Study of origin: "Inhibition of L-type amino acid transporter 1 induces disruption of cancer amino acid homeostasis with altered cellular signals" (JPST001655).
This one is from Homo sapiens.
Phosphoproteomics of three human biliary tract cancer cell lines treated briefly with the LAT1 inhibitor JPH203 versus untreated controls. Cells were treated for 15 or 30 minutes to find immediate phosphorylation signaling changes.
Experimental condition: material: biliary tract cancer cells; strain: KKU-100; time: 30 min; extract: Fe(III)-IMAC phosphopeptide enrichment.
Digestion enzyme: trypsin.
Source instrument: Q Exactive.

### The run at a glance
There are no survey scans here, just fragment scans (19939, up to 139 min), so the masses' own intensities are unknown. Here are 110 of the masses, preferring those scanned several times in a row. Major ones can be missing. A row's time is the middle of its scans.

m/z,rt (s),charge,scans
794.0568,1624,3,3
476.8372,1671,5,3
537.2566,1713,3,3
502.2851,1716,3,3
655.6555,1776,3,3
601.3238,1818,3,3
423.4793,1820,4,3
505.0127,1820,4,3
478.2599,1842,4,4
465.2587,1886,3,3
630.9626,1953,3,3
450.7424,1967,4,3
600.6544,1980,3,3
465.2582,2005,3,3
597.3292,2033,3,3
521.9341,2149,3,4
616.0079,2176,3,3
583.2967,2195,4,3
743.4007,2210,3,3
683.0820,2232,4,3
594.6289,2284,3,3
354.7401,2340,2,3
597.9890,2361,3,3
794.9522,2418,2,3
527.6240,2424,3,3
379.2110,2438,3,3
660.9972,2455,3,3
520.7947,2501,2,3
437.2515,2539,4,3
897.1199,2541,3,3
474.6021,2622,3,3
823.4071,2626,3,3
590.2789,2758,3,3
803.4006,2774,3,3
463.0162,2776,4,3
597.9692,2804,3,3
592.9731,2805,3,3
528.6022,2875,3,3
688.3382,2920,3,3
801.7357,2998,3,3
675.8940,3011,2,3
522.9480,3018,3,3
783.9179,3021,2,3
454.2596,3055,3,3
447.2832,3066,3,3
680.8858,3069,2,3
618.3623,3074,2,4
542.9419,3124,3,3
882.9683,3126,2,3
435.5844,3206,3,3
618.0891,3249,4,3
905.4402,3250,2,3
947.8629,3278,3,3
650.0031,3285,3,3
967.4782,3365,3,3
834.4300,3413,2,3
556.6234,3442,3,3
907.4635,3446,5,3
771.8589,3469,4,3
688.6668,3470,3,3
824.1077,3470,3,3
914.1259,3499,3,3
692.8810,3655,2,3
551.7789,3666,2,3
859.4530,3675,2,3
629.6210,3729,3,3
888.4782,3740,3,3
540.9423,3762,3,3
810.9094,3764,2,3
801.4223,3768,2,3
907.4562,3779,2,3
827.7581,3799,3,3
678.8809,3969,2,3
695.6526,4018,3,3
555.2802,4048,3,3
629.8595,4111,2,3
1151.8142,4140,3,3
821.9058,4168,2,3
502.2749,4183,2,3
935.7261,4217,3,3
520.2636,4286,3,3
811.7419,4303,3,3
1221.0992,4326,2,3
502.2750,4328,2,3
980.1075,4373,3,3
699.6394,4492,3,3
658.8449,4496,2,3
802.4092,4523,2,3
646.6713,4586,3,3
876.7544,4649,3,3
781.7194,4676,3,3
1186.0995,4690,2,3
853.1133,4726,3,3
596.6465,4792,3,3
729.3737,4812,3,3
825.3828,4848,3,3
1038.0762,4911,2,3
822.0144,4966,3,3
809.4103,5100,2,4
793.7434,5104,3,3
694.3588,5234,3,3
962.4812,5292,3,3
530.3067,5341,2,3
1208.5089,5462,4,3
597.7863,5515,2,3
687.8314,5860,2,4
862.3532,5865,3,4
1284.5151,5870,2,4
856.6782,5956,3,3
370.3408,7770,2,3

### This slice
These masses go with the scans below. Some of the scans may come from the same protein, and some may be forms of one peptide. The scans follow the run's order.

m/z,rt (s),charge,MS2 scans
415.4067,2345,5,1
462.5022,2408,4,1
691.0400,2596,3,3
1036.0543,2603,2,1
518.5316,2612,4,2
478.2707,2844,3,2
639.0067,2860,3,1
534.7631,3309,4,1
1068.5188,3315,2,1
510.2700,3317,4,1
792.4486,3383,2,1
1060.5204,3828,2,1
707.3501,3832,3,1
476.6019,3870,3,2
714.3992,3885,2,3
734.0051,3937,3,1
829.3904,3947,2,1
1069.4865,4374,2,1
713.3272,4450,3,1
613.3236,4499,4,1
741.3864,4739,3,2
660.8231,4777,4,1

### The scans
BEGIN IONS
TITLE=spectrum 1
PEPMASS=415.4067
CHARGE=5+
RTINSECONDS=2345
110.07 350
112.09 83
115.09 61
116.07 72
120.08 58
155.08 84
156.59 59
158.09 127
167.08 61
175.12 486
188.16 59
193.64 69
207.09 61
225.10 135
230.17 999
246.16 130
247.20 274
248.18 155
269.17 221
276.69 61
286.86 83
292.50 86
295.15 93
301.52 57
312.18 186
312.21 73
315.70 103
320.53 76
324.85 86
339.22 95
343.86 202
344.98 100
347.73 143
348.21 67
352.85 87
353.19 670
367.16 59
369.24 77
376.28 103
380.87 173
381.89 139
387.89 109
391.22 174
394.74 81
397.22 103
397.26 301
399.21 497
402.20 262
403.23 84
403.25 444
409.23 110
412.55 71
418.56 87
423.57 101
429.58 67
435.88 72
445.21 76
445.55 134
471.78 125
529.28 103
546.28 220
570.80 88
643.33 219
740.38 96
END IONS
What each peak is: imm. H at 110.07; imm. R-NH3 at 112.09; imm. F at 120.08; internal PG at 155.08; y2++ at 156.59; y1-NH3 at 158.09; y1 at 175.12; b1++ at 193.64; internal SH-H2O at 207.09; internal SH at 225.10; cleaved tag at 230.17; b4+++ at 246.16; y2-NH3 at 295.15; y2 at 312.18; b7+++ at 353.19; y3 at 399.21; b8+++ at 402.20; b5-H3PO4++ at 403.25; b9+++ at 445.21; b7++ at 529.28; y4 at 546.28; y5 at 643.33; y6 at 740.38
Best match: [+229.1629]-RPPRS[+79.9663]PGM[+15.9949]EPPFSHR (99%)
Protein: Telomerase protein component 1 (TEP1, Q99973)

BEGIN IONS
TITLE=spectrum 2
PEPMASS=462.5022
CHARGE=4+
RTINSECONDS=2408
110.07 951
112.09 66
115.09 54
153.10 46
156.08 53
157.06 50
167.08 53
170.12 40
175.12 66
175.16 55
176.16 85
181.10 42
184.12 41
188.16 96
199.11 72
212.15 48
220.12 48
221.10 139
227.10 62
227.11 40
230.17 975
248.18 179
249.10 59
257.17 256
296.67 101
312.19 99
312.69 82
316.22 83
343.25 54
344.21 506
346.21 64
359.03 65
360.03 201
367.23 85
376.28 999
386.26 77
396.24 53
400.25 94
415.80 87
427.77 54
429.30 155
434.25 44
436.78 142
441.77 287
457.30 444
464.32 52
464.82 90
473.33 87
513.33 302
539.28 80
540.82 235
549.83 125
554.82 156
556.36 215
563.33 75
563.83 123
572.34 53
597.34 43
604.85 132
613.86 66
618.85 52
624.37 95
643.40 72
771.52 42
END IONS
What each peak is: imm. H at 110.07; imm. R-NH3 at 112.09; internal PE-CO at 199.11; internal PE at 227.10; cleaved tag at 230.17; y2++ at 257.17; y3-NH3++ at 312.69; a1 at 316.22; b1 at 344.21; y1 at 376.28; b5++ at 400.25; a2 at 429.30; y5++ at 434.25; b6-H3PO4++ at 441.77; b2 at 457.30; y2 at 513.33; b8-H3PO4++ at 554.82; b3 at 556.36; y8-H3PO4++ at 597.34; b9-H3PO4++ at 618.85; y3-NH3 at 624.37; b4 at 643.40
Best match: [+229.1629]-NLVSRT[+79.9663]PEQHK[+229.1629] (99%)
Protein: Retinoic acid-induced protein 1 (RAI1, Q7Z5J4)

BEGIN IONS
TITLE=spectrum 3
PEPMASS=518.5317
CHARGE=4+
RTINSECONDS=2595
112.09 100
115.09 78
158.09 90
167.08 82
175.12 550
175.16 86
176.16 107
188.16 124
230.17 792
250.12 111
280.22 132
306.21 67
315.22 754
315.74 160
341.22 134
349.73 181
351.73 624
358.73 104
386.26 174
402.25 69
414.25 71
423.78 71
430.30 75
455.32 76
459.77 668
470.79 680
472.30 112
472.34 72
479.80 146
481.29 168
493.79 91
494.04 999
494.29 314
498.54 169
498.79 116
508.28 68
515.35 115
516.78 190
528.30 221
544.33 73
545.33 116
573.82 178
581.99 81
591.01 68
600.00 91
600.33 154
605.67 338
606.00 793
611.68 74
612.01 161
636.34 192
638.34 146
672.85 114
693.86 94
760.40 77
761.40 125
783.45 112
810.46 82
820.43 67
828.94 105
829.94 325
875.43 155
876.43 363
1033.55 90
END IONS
What each peak is: imm. R-NH3 at 112.09; y1-NH3 at 158.09; y1 at 175.12; cleaved tag at 230.17; y3++ at 315.22; y4-H3PO4++ at 349.73; b2++ at 351.73; b3++ at 402.25; y5-H3PO4++ at 414.25; internal PK[+229.1629] at 455.32; b4++ at 459.77; y6-H3PO4++ at 470.79; parent-H3PO4++++ at 494.04; parent-H3PO4++++ iso1 at 494.29; b5-H2O++ at 508.28; y2-NH3 at 515.35; y7-H3PO4++ at 528.30; b6++ at 573.82; y9-H3PO4++ at 636.34; b7++ at 638.34; b8-H3PO4++ at 672.85; y10-H3PO4++ at 693.86; b5 at 1033.55
Best match: [+229.1629]-K[+229.1629]DTDDIES[+79.9663]PK[+229.1629]R (99%)
Protein: LIM and calponin homology domains-containing protein 1 (LIMCH1, Q9UPQ0)

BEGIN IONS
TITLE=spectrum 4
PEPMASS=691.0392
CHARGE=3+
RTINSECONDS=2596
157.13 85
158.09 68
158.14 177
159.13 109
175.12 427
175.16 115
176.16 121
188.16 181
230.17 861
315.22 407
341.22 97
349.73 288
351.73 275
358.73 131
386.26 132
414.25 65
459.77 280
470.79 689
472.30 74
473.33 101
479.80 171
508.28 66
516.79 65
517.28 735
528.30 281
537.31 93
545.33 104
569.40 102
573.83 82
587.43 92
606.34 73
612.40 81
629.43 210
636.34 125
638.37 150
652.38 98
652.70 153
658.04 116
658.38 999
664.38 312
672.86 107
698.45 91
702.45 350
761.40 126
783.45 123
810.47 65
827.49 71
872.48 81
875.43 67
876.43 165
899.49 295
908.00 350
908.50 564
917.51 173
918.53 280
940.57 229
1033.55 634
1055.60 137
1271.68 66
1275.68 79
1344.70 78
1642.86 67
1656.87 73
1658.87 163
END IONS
Same neutral mass as scan 3, in a different charge state and at about the same time. The peaks in common include that scan's b2++, b4++, b5, b6++, y1 and y3++.
What each peak is: y1-NH3 at 158.09; y1 at 175.12; cleaved tag at 230.17; y3++ at 315.22; y4-H3PO4++ at 349.73; b2++ at 351.73; y5-H3PO4++ at 414.25; b4++ at 459.77; y6-H3PO4++ at 470.79; b5-H2O++ at 508.28; b5++ at 517.28; y7-H3PO4++ at 528.30; b6++ at 573.83; b1 at 587.43; y3-NH3 at 612.40; y3 at 629.43; y9-H3PO4++ at 636.34; parent-H3PO4+++ at 658.38; b8-H3PO4++ at 672.86; y4-H3PO4 at 698.45; b2 at 702.45; y5-H3PO4 at 827.49; b4 at 918.53; y6-H3PO4 at 940.57; b5 at 1033.55; y7-H3PO4 at 1055.60; y9-H3PO4 at 1271.68; b7 at 1275.68; b8-H3PO4 at 1344.70
Best match: [+229.1629]-K[+229.1629]DTDDIES[+79.9663]PK[+229.1629]R (99%)
Protein: LIM and calponin homology domains-containing protein 1 (LIMCH1, Q9UPQ0)

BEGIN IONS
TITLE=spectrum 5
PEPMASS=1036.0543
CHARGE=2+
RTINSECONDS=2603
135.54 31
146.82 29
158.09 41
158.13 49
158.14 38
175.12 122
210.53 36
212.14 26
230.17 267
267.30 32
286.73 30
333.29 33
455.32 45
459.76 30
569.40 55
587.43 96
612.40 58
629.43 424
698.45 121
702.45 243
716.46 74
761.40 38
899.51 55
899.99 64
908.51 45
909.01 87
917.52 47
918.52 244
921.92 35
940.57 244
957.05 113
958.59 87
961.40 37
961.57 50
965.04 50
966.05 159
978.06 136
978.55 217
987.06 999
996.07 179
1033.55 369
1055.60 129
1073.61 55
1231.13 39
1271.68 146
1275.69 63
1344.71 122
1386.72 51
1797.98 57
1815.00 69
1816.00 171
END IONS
Same neutral mass as scan 4, at another charge and at about the same time. Recurring here: scan 4's b1, b2, b4, b5, b7, y1 and y3.
What each peak is: y1-NH3 at 158.09; y1 at 175.12; cleaved tag at 230.17; internal PK[+229.1629] at 455.32; b1 at 587.43; y3-NH3 at 612.40; y3 at 629.43; y4-H3PO4 at 698.45; b2 at 702.45; b4 at 918.52; y6-H3PO4 at 940.57; parent-H3PO4++ at 987.06; b5 at 1033.55; y7-H3PO4 at 1055.60; y9-H3PO4 at 1271.68; b7 at 1275.69; b8-H3PO4 at 1344.71
Best match: [+229.1629]-K[+229.1629]DTDDIES[+79.9663]PK[+229.1629]R (99%)
Protein: LIM and calponin homology domains-containing protein 1 (LIMCH1, Q9UPQ0)

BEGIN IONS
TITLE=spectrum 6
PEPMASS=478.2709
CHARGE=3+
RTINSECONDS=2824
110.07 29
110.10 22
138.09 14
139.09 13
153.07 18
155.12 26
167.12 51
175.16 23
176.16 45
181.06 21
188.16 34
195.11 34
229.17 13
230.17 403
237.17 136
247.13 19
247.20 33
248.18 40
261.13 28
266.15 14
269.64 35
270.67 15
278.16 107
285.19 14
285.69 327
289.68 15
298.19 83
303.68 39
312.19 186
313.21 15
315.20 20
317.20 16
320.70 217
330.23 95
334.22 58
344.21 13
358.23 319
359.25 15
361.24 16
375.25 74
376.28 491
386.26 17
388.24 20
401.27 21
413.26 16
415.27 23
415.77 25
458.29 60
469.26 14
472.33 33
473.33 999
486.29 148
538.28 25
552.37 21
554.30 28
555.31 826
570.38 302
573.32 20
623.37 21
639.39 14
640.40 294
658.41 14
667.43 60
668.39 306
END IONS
What each peak is: internal PP-CO at 167.12; internal PP at 195.11; cleaved tag at 230.17; y2++ at 237.17; y3++ at 285.69; a1 at 330.23; y4++ at 334.22; b1 at 358.23; y1-NH3 at 359.25; y1 at 376.28; a2 at 458.29; b2-NH3 at 469.26; y2 at 473.33; b2 at 486.29; y3-H2O at 552.37; b3-H3PO4 at 555.31; y3 at 570.38; y4 at 667.43; b4-H3PO4 at 668.39
Best match: [+229.1629]-QQS[+79.9663]LPPPK[+229.1629] (99%)
Protein: LIM and calponin homology domains-containing protein 1 (LIMCH1, Q9UPQ0)

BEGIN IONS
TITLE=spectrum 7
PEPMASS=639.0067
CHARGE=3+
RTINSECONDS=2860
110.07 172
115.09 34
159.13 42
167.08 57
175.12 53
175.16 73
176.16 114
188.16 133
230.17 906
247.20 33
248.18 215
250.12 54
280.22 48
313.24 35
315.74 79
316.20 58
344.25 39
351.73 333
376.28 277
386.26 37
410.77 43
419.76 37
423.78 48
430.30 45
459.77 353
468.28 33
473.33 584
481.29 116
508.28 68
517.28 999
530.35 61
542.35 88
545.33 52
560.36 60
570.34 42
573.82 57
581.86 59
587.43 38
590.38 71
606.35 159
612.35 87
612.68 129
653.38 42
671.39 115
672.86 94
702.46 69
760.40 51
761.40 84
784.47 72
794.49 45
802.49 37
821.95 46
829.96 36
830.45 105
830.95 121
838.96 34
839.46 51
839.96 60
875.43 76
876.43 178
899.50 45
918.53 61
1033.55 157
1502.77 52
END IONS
Compared with scan 5, the neutral mass is about 156.10 Da lighter. Recurring here: scan 5's b1, b2, b4 and b5. Shifted by that mass: that scan's y3 to 473.33 (y2 here).
What each peak is: cleaved tag at 230.17; b2++ at 351.73; y1 at 376.28; b4++ at 459.77; y2 at 473.33; b5-H2O++ at 508.28; b5++ at 517.28; y3-H3PO4 at 542.35; b6++ at 573.82; b1 at 587.43; parent-H3PO4+++ at 606.35; y4-H3PO4 at 671.39; b8-H3PO4++ at 672.86; b2 at 702.46; y5-H3PO4 at 784.47; y6-H3PO4 at 899.50; b4 at 918.53; b5 at 1033.55
Best match: [+229.1629]-K[+229.1629]DTDDIES[+79.9663]PK[+229.1629] (99%)
Protein: LIM and calponin homology domains-containing protein 1 (LIMCH1, Q9UPQ0)

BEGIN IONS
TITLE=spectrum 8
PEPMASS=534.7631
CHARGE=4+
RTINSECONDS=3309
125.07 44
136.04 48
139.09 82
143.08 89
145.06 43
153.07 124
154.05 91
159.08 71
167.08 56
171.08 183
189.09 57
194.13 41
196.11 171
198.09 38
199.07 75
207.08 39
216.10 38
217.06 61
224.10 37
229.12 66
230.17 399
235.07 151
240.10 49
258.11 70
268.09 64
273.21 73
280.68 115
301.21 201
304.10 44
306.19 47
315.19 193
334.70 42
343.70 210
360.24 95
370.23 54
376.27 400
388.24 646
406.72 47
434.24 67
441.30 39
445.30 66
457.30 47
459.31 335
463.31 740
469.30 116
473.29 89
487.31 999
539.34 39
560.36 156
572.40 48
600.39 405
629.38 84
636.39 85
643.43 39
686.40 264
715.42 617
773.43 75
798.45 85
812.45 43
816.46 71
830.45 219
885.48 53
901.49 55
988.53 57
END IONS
What each peak is: internal GS at 145.06; internal SA at 159.08; internal TS-H2O at 171.08; internal TS at 189.09; internal SAG-H2O at 198.09; internal SM[+15.9949]-CO at 207.08; internal SAG at 216.10; internal SM[+15.9949]-H2O at 217.06; internal LD at 229.12; cleaved tag at 230.17; internal SM[+15.9949] at 235.07; a1 at 273.21; y3++ at 280.68; b1 at 301.21; y4-H3PO4++ at 315.19; y5-H3PO4++ at 343.70; a2 at 360.24; b2-H2O at 370.23; y1 at 376.27; b2 at 388.24; y2-H2O at 445.30; a3 at 459.31; y2 at 463.31; b3-H2O at 469.30; b3 at 487.31; y3 at 560.36; a4 at 572.40; b4 at 600.39; y4-H3PO4 at 629.38; y5-H3PO4 at 686.40; b5 at 715.42; y6-H3PO4 at 773.43; b6-H2O at 798.45; b6 at 816.46; y7-H3PO4 at 830.45; b7-H2O at 885.48; y8-H3PO4 at 901.49; y9-H3PO4 at 988.53
Best match: [+229.1629]-ASVLDTSM[+15.9949]SAGSGS[+79.9663]PSK[+229.1629] (99%)
Protein: LIM and calponin homology domains-containing protein 1 (LIMCH1, Q9UPQ0)

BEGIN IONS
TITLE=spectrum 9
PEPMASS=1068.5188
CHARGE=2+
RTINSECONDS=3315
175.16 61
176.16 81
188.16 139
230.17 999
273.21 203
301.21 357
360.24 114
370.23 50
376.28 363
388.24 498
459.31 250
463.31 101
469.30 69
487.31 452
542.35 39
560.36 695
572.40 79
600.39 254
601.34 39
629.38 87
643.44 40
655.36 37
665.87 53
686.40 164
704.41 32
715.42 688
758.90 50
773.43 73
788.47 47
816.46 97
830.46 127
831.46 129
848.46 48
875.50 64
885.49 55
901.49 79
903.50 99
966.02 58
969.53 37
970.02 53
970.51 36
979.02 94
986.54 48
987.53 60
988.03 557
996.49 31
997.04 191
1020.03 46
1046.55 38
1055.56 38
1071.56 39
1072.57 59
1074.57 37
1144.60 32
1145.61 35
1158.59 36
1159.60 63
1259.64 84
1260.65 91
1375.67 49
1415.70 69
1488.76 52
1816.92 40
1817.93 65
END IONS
The same neutral mass as scan 8, at another charge and at about the same time. Shared peaks include that scan's b2, b3, b4, b5, b6, y1, y2 and y3.
What each peak is: cleaved tag at 230.17; a1 at 273.21; b1 at 301.21; a2 at 360.24; b2-H2O at 370.23; y1 at 376.28; b2 at 388.24; a3 at 459.31; y2 at 463.31; b3-H2O at 469.30; b3 at 487.31; y3-H2O at 542.35; y3 at 560.36; a4 at 572.40; b4 at 600.39; y4-H3PO4 at 629.38; y5-H3PO4 at 686.40; b5 at 715.42; y6-H3PO4 at 773.43; a6 at 788.47; b6 at 816.46; y7-H3PO4 at 830.46; y7-H3PO4 iso1 at 831.46; a7 at 875.50; b7-H2O at 885.49; y8-H3PO4 at 901.49; b7 at 903.50; b8-CH4SO at 986.54; b8-CH4SO iso1 at 987.53; b10-CH4SO at 1144.60; b10-CH4SO iso1 at 1145.61
Best match: [+229.1629]-ASVLDTSM[+15.9949]SAGSGS[+79.9663]PSK[+229.1629] (85%) / [+229.1629]-ASVLDTSM[+15.9949]SAGS[+79.9663]GSPSK[+229.1629] (10%)
The doubt is over which residue is modified.
Protein: LIM and calponin homology domains-containing protein 1 (LIMCH1, Q9UPQ0)

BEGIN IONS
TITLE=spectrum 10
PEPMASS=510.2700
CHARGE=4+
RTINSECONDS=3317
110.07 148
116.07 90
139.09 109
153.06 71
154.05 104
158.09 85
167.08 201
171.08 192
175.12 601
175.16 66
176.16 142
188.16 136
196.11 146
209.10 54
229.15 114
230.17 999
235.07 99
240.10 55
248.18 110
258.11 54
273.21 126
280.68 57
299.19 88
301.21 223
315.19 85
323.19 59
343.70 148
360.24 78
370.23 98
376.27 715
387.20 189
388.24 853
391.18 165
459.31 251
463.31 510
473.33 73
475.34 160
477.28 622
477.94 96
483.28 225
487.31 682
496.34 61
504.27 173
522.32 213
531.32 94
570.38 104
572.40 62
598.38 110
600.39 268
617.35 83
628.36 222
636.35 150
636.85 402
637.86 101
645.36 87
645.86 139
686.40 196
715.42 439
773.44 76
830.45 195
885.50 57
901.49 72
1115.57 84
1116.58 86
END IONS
Relative to scan 9, the neutral mass is about 97.97 Da lighter. Shared peaks include scan 9's b1, b2, b3, b4, b5, y1 and y2.
What each peak is: internal S[-18.0106]P-CO at 139.09; internal S[-18.0106]P at 167.08; cleaved tag at 230.17; internal SM[+15.9949] at 235.07; a1 at 273.21; y3++ at 280.68; b1 at 301.21; y4++ at 315.19; y5++ at 343.70; a2 at 360.24; b2-H2O at 370.23; y1 at 376.27; b2 at 388.24; a3 at 459.31; y2 at 463.31; b3 at 487.31; a4 at 572.40; b4 at 600.39; y5 at 686.40; b5 at 715.42; y6 at 773.44; y7 at 830.45; y8 at 901.49
Best match: [+229.1629]-ASVLDTSM[+15.9949]SAGSGS[-18.0106]PSK[+229.1629] (85%) / other (15%)
Protein: LIM and calponin homology domains-containing protein 1 (LIMCH1, Q9UPQ0)

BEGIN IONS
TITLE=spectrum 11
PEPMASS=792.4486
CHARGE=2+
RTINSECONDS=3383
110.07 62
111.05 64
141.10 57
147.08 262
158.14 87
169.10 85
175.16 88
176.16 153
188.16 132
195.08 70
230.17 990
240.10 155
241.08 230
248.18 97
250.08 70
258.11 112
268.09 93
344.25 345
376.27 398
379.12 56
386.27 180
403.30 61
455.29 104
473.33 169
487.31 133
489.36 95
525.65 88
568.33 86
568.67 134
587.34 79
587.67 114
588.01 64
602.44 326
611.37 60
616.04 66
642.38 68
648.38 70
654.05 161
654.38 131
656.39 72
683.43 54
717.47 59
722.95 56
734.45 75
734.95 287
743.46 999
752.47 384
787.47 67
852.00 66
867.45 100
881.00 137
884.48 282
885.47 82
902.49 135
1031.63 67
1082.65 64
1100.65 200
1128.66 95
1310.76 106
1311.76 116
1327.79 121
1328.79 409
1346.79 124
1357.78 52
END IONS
What each peak is: cleaved tag at 230.17; y1 at 376.27; b1 at 386.27; b2-H3PO4 at 455.29; y2 at 489.36; y3 at 602.44; y4 at 717.47; parent-H3PO4++ at 743.46; b6-H3PO4 at 884.48; y7 at 1031.63; y8-H3PO4 at 1100.65
Best match: [+229.1629]-RS[+79.9663]VSQDLIK[+229.1629] (80%) / [+229.1629]-RSVS[+79.9663]QDLIK[+229.1629] (20%)
The doubt is over which residue is modified.
Protein: LIM and calponin homology domains-containing protein 1 (LIMCH1, Q9UPQ0)

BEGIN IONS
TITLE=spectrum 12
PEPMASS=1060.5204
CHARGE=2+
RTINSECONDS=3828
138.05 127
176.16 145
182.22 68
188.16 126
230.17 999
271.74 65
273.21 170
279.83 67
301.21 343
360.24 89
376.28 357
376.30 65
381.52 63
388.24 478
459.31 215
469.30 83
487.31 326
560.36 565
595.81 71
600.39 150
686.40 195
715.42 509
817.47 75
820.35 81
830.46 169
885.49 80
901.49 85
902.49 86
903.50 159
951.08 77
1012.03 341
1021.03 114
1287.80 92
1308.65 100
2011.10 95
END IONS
Compared with scan 9, this peptide measures about 16.00 Da lighter. Recurring here: scan 9's b1, b2, b3, b4, b5, b7, y1 and y3.
What each peak is: cleaved tag at 230.17; a1 at 273.21; b1 at 301.21; a2 at 360.24; y1 at 376.28; b2 at 388.24; a3 at 459.31; b3-H2O at 469.30; b3 at 487.31; y3 at 560.36; b4 at 600.39; y5-H3PO4 at 686.40; b5 at 715.42; y7-H3PO4 at 830.46; b7-H2O at 885.49; y8-H3PO4 at 901.49; y8-H3PO4 iso1 at 902.49; b7 at 903.50
Best match: [+229.1629]-ASVLDTSMSAGSGS[+79.9663]PSK[+229.1629] (95%)
Protein: LIM and calponin homology domains-containing protein 1 (LIMCH1, Q9UPQ0)

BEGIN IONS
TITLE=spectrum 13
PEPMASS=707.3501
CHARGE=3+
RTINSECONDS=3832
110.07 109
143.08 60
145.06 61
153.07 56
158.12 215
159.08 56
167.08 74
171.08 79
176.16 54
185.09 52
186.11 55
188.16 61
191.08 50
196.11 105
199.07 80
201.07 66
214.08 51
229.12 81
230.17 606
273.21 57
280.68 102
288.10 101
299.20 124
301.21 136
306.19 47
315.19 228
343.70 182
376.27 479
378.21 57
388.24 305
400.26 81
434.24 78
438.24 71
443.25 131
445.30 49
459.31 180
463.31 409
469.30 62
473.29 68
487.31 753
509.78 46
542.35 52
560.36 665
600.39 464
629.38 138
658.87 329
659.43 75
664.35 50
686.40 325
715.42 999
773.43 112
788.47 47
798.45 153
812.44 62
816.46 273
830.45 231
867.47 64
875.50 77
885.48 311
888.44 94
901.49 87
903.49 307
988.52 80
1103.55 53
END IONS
Same neutral mass as scan 12, in a different charge state and at about the same time. The peaks in common include scan 12's b1, b2, b3, b4, b5, b7, y1 and y3.
What each peak is: internal GS at 145.06; internal SA at 159.08; internal PS-H2O at 167.08; internal PS at 185.09; internal LD at 229.12; cleaved tag at 230.17; a1 at 273.21; y3++ at 280.68; b1 at 301.21; y4-H3PO4++ at 315.19; y5-H3PO4++ at 343.70; y1 at 376.27; b2 at 388.24; y2-H2O at 445.30; a3 at 459.31; y2 at 463.31; b3-H2O at 469.30; b3 at 487.31; y3-H2O at 542.35; y3 at 560.36; b4 at 600.39; y4-H3PO4 at 629.38; y5-H3PO4 at 686.40; b5 at 715.42; y6-H3PO4 at 773.43; a6 at 788.47; b6-H2O at 798.45; b6 at 816.46; y7-H3PO4 at 830.45; a7 at 875.50; b7-H2O at 885.48; y8-H3PO4 at 901.49; b7 at 903.49; y9-H3PO4 at 988.52; b9-H2O at 1103.55
Best match: [+229.1629]-ASVLDTSMSAGSGS[+79.9663]PSK[+229.1629] (99%)
Protein: LIM and calponin homology domains-containing protein 1 (LIMCH1, Q9UPQ0)

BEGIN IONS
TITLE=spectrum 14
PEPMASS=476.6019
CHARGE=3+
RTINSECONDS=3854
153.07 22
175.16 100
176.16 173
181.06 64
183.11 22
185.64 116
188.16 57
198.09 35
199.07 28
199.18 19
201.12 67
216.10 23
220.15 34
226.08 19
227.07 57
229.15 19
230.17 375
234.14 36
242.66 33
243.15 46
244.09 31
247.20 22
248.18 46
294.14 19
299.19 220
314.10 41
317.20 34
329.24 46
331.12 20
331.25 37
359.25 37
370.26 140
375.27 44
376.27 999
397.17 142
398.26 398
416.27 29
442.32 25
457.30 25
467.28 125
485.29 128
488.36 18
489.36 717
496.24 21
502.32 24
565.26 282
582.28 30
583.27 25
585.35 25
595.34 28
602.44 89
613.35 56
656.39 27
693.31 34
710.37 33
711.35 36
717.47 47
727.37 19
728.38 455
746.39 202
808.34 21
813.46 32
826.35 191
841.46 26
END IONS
What each peak is: internal SQ-H2O at 198.09; internal SQ at 216.10; cleaved tag at 230.17; internal QD at 244.09; internal SQD at 331.12; y1-NH3 at 359.25; y1 at 376.27; b1 at 397.17; b2-H3PO4 at 398.26; b3-H3PO4 at 485.29; y2 at 489.36; b2 at 496.24; b3-H2O at 565.26; b3 at 583.27; y3 at 602.44; b4-H3PO4 at 613.35; b4-H2O at 693.31; y4 at 717.47; b5-H3PO4 at 728.38; b5-H2O at 808.34; b5 at 826.35; b6-H3PO4 at 841.46
Best match: [+229.1629]-S[+79.9663]VSQDLIK[+229.1629] (99%)
Protein: LIM and calponin homology domains-containing protein 1 (LIMCH1, Q9UPQ0)

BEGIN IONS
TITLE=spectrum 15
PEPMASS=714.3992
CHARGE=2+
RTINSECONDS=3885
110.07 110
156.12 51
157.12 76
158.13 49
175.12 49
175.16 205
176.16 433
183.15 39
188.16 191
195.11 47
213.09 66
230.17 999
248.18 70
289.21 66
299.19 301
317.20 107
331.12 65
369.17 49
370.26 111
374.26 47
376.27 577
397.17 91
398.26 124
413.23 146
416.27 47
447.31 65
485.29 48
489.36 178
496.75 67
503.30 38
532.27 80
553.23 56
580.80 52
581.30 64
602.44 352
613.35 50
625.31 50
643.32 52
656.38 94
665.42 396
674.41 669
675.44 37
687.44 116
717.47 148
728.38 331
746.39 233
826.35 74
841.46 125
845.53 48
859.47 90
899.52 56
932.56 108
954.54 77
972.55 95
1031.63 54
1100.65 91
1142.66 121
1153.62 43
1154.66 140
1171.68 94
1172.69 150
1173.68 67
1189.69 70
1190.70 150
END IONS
Same neutral mass as scan 14, at another charge. The peaks in common include scan 14's b1, b5, y1, y2, y3 and y4.
What each peak is: cleaved tag at 230.17; internal SQD at 331.12; a1 at 369.17; y1 at 376.27; b1 at 397.17; b2-H3PO4 at 398.26; b3-H3PO4 at 485.29; y2 at 489.36; y3 at 602.44; b4-H3PO4 at 613.35; parent-H3PO4++ at 665.42; y4 at 717.47; b5-H3PO4 at 728.38; b5 at 826.35; b6-H3PO4 at 841.46; y5 at 845.53; y6 at 932.56; b7-H3PO4 at 954.54; y7 at 1031.63
Best match: [+229.1629]-S[+79.9663]VSQDLIK[+229.1629] (98%)
Protein: LIM and calponin homology domains-containing protein 1 (LIMCH1, Q9UPQ0)

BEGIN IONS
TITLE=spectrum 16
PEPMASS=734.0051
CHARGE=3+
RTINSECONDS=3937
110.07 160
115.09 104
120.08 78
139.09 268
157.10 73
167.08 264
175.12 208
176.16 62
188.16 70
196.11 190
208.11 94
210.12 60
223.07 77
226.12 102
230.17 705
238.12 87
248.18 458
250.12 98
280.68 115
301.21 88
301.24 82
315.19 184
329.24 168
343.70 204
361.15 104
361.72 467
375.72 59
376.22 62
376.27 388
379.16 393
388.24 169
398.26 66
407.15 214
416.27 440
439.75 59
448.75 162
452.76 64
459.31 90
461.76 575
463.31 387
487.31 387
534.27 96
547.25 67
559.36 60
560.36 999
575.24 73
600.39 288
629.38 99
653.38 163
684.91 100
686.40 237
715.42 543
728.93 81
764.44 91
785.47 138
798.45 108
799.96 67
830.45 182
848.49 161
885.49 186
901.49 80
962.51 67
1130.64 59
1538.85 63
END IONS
What each peak is: cleaved tag at 230.17; y3++ at 280.68; b1 at 301.21; y4-H3PO4++ at 315.19; y5-H3PO4++ at 343.70; y1 at 376.27; b2 at 388.24; a3 at 459.31; y2 at 463.31; b3 at 487.31; y3 at 560.36; b4 at 600.39; y4-H3PO4 at 629.38; y5-H3PO4 at 686.40; b5 at 715.42; b6-H2O at 798.45; y7-H3PO4 at 830.45; b7-H3PO4 at 885.49; y8-H3PO4 at 901.49
Best match: [+229.1629]-ASVLDTS[+79.9663]MSAGSGS[+79.9663]PSK[+229.1629] (50%) / [+229.1629]-ASVLDT[+79.9663]SMSAGSGS[+79.9663]PSK[+229.1629] (30%) / [+229.1629]-ASVLDTSMS[+79.9663]AGSGS[+79.9663]PSK[+229.1629] (15%)
The doubt is over which residue is modified.
Protein: LIM and calponin homology domains-containing protein 1 (LIMCH1, Q9UPQ0)

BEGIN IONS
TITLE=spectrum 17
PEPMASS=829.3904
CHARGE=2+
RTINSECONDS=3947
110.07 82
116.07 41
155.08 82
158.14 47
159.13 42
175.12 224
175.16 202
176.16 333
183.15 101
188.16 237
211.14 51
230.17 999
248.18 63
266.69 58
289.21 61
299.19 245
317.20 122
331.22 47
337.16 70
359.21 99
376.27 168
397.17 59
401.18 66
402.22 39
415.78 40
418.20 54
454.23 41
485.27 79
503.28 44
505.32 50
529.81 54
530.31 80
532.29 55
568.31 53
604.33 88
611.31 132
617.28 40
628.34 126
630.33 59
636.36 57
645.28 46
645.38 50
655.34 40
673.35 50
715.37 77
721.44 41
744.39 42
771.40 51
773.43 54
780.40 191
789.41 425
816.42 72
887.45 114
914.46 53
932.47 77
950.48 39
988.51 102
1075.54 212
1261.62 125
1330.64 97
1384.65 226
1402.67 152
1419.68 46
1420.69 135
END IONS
What each peak is: y1 at 175.12; cleaved tag at 230.17; b1 at 397.17; y4-NH3 at 401.18; y4 at 418.20; internal PLGGE at 454.23; b2-H3PO4 at 485.27; y6-NH3 at 611.31; y6 at 628.34; b4-H3PO4 at 673.35; y7 at 715.37; b5-H3PO4 at 744.39; parent-H3PO4++ at 780.40; y8 at 816.42; y9 at 887.45; b7-H3PO4 at 932.47; y10 at 988.51; y11 at 1075.54; y12 at 1261.62
Best match: [+229.1629]-S[+79.9663]WSTATSPLGGER (99%)
Protein: LIM and calponin homology domains-containing protein 1 (LIMCH1, Q9UPQ0)

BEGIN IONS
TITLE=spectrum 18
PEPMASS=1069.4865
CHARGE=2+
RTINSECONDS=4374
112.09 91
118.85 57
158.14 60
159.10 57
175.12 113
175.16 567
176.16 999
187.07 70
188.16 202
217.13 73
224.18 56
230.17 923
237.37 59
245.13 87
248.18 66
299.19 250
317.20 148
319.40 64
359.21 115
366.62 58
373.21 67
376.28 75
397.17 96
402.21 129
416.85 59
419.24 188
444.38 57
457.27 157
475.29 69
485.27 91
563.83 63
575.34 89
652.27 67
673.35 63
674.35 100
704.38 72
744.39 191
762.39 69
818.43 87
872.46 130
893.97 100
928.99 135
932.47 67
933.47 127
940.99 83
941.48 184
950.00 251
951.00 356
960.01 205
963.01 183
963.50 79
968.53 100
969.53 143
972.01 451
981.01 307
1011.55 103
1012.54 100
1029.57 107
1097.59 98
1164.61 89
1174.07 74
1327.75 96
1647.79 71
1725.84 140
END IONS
What each peak is: imm. R-NH3 at 112.09; y1 at 175.12; cleaved tag at 230.17; b1 at 317.20; y3-NH3 at 402.21; y3 at 419.24; b2-H2O at 485.27; y4 at 575.34; b4-H2O at 673.35; y5 at 704.38; b5-H2O at 744.39; b5 at 762.39; y10-H3PO4 at 1097.59
Best match: [+229.1629]-SWSTAT[+79.9663]S[+79.9663]PLGGERPFR (50%) / [+229.1629]-S[+79.9663]WSTATS[+79.9663]PLGGERPFR (35%)
The doubt is over which residue is modified.
Protein: LIM and calponin homology domains-containing protein 1 (LIMCH1, Q9UPQ0)

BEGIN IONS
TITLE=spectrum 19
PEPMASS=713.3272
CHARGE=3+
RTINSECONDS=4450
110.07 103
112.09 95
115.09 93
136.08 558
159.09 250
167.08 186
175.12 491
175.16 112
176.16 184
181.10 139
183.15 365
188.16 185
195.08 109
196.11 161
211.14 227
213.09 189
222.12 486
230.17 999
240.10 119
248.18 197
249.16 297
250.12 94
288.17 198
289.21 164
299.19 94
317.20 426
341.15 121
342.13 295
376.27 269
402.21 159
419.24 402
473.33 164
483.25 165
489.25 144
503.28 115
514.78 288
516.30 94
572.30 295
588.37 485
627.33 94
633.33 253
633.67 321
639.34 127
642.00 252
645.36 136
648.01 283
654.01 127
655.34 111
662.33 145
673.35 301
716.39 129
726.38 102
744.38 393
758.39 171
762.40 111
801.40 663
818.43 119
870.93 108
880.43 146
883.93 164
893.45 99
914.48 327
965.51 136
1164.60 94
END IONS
What each peak is: imm. R-NH3 at 112.09; imm. W at 159.09; y1 at 175.12; cleaved tag at 230.17; y4++ at 288.17; a1 at 289.21; b1 at 317.20; y3-NH3 at 402.21; y3 at 419.24; b2 at 503.28; y9++ at 514.78; b3-H2O at 572.30; b4-H2O at 673.35; b5-H2O at 744.38; b5 at 762.40; y7-NH3 at 801.40; y7 at 818.43; y8-NH3 at 914.48
Best match: [+229.1629]-SWSTAT[+79.9663]S[+79.9663]PLGGERPFR (55%) / [+229.1629]-SWS[+79.9663]TATS[+79.9663]PLGGERPFR (30%) / [+229.1629]-SWST[+79.9663]ATS[+79.9663]PLGGERPFR (10%)
The doubt is over which residue is modified.
Protein: LIM and calponin homology domains-containing protein 1 (LIMCH1, Q9UPQ0)

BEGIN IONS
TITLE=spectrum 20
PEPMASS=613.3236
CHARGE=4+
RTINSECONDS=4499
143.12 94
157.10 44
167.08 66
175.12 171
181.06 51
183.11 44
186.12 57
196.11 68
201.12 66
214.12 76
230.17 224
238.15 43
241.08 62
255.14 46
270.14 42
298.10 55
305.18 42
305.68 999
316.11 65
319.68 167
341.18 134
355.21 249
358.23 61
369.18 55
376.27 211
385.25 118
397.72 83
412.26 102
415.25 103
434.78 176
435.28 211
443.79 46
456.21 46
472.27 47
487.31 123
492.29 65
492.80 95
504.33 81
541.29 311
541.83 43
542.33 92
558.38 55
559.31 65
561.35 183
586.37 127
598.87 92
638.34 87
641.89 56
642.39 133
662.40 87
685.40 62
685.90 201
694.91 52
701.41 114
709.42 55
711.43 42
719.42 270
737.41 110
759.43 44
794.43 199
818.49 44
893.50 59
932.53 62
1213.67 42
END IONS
What each peak is: cleaved tag at 230.17; internal EEG-H2O at 298.10; internal EEG at 316.11; b2 at 358.23; y1 at 376.27; b3 at 415.25; b4 at 472.27; y2-NH3 at 487.31; y2 at 504.33; b5-H3PO4 at 541.29; y3 at 561.35; b6-H3PO4 at 638.34; y4 at 662.40; y5-H2O at 701.41; y5 at 719.42; b7-H3PO4 at 737.41; b8-H3PO4 at 794.43; y6 at 818.49; b9-H3PO4 at 893.50; y7 at 932.53
Best match: [+229.1629]-GAGGS[+79.9663]PVGVEEGLVNVGTGQK[+229.1629] (99%)
Protein: Retinoic acid-induced protein 1 (RAI1, Q7Z5J4)

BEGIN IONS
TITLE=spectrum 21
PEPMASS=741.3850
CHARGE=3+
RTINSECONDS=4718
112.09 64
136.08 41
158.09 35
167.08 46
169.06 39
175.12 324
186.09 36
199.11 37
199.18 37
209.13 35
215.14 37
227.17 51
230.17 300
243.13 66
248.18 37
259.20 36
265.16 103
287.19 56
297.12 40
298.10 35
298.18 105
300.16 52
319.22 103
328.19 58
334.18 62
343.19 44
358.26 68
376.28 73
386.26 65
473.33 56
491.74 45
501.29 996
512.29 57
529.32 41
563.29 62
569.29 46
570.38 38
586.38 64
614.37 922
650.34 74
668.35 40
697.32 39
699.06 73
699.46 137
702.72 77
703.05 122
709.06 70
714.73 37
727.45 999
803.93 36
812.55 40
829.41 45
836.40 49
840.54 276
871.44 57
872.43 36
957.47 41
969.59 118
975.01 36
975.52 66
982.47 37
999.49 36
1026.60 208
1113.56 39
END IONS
What each peak is: imm. R-NH3 at 112.09; y1-NH3 at 158.09; y1 at 175.12; internal QG at 186.09; internal PT at 199.11; internal LL-CO at 199.18; internal LE-CO at 215.14; internal LL at 227.17; cleaved tag at 230.17; internal LE at 243.13; a1 at 259.20; y4++ at 265.16; b1 at 287.19; internal LEG at 300.16; internal VDL at 328.19; y6-H3PO4++ at 343.19; a2 at 358.26; b2 at 386.26; b3 at 501.29; y4-NH3 at 512.29; y4 at 529.32; a4 at 586.38; b4 at 614.37; a5 at 699.46; b5 at 727.45; a6 at 812.55; b6 at 840.54; y8-H3PO4 at 871.44; b7 at 969.59; y9-H3PO4 at 999.49; b8 at 1026.60
Best match: [+229.1629]-GVDLLLEGVQGESS[+79.9663]PTRR (85%) / [+229.1629]-GVDLLLEGVQGES[+79.9663]SPTRR (10%)
The doubt is over which residue is modified.
Protein: Ribosomal protein S6 kinase delta-1 (RPS6KC1, Q96S38)

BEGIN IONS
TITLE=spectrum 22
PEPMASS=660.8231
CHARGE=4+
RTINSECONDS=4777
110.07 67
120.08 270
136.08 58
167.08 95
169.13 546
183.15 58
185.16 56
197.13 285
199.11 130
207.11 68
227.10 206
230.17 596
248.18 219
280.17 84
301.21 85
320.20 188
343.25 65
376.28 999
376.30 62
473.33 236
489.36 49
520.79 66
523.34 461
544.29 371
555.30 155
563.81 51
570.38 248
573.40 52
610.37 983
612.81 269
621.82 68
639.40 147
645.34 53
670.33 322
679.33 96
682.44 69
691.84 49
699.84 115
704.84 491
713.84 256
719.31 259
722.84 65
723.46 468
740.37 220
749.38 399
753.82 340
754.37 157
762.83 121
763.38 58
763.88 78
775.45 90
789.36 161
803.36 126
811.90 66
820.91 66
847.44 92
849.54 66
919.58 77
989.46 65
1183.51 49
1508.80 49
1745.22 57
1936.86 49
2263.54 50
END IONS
What each peak is: imm. F at 120.08; cleaved tag at 230.17; b1 at 301.21; y1 at 376.28; b8-H3PO4++ at 520.79; y2 at 523.34; b3 at 544.29; y3 at 610.37; b10-H3PO4++ at 621.82; b4 at 645.34; b11-H3PO4++ at 679.33; y10-NH3++ at 699.84; b11-H2O++ at 719.31; y4 at 723.46; b12-H3PO4++ at 762.83; y6 at 919.58; y15-H2O++ at 989.46
Best match: [+229.1629]-AQDTIS[+79.9663]RGSDDS[+79.9663]VPVISFK[+229.1629] (70%) / [+229.1629]-AQDTIS[+79.9663]RGS[+79.9663]DDSVPVISFK[+229.1629] (20%) / [+229.1629]-AQDTISRGS[+79.9663]DDS[+79.9663]VPVISFK[+229.1629] (5%)
The doubt is over which residue is modified.
Protein: Ribosomal protein S6 kinase delta-1 (RPS6KC1, Q96S38)

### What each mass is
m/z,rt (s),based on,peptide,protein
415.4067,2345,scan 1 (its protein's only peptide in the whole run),[+229.1629]-RPPRS[+79.9663]PGM[+15.9949]EPPFSHR,TEP1 (rests on one peptide)
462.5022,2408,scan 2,[+229.1629]-NLVSRT[+79.9663]PEQHK[+229.1629],RAI1
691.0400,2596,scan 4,[+229.1629]-K[+229.1629]DTDDIES[+79.9663]PK[+229.1629]R,LIMCH1
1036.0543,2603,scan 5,[+229.1629]-K[+229.1629]DTDDIES[+79.9663]PK[+229.1629]R,LIMCH1
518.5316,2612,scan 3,[+229.1629]-K[+229.1629]DTDDIES[+79.9663]PK[+229.1629]R,LIMCH1
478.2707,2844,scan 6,[+229.1629]-QQS[+79.9663]LPPPK[+229.1629],LIMCH1
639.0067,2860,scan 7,[+229.1629]-K[+229.1629]DTDDIES[+79.9663]PK[+229.1629],LIMCH1
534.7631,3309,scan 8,[+229.1629]-ASVLDTSM[+15.9949]SAGSGS[+79.9663]PSK[+229.1629],LIMCH1
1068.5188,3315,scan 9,[+229.1629]-ASVLDTSM[+15.9949]SAGSGS[+79.9663]PSK[+229.1629] (site uncertain),LIMCH1
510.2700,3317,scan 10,[+229.1629]-ASVLDTSM[+15.9949]SAGSGS[-18.0106]PSK[+229.1629],LIMCH1
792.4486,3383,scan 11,[+229.1629]-RS[+79.9663]VSQDLIK[+229.1629] (site uncertain),LIMCH1
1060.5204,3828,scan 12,[+229.1629]-ASVLDTSMSAGSGS[+79.9663]PSK[+229.1629],LIMCH1
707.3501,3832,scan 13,[+229.1629]-ASVLDTSMSAGSGS[+79.9663]PSK[+229.1629],LIMCH1
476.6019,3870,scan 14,[+229.1629]-S[+79.9663]VSQDLIK[+229.1629],LIMCH1
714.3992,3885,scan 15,[+229.1629]-S[+79.9663]VSQDLIK[+229.1629],LIMCH1
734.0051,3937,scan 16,[+229.1629]-ASVLDTS[+79.9663]MSAGSGS[+79.9663]PSK[+229.1629] (site uncertain),LIMCH1
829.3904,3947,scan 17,[+229.1629]-S[+79.9663]WSTATSPLGGER,LIMCH1
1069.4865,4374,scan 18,[+229.1629]-SWSTAT[+79.9663]S[+79.9663]PLGGERPFR (site uncertain),LIMCH1
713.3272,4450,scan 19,[+229.1629]-SWSTAT[+79.9663]S[+79.9663]PLGGERPFR (site uncertain),LIMCH1
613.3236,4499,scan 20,[+229.1629]-GAGGS[+79.9663]PVGVEEGLVNVGTGQK[+229.1629],RAI1
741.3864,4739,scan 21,[+229.1629]-GVDLLLEGVQGESS[+79.9663]PTRR (site uncertain),RPS6KC1
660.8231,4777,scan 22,[+229.1629]-AQDTIS[+79.9663]RGSDDS[+79.9663]VPVISFK[+229.1629] (site uncertain),RPS6KC1

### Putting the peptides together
- Scans 2 and 20: 2 peptides of Retinoic acid-induced protein 1 (RAI1, Q7Z5J4). These scans cover residues 467-477 and 1370-1390 of its 1906 residues.
- Scans 3, 4, 5, 6, 7, 8, 9, 10, 11, 12, 13, 14, 15, 16, 17, 18 and 19: 8 peptides of LIM and calponin homology domains-containing protein 1 (LIMCH1, Q9UPQ0). These scans cover residues 162-172, 297-312, 376-384, 491-498 and 510-526 of its 1083 residues.
- Scans 21 and 22: 2 peptides of Ribosomal protein S6 kinase delta-1 (RPS6KC1, Q96S38). These scans cover residues 269-286 and 656-674 of its 1066 residues.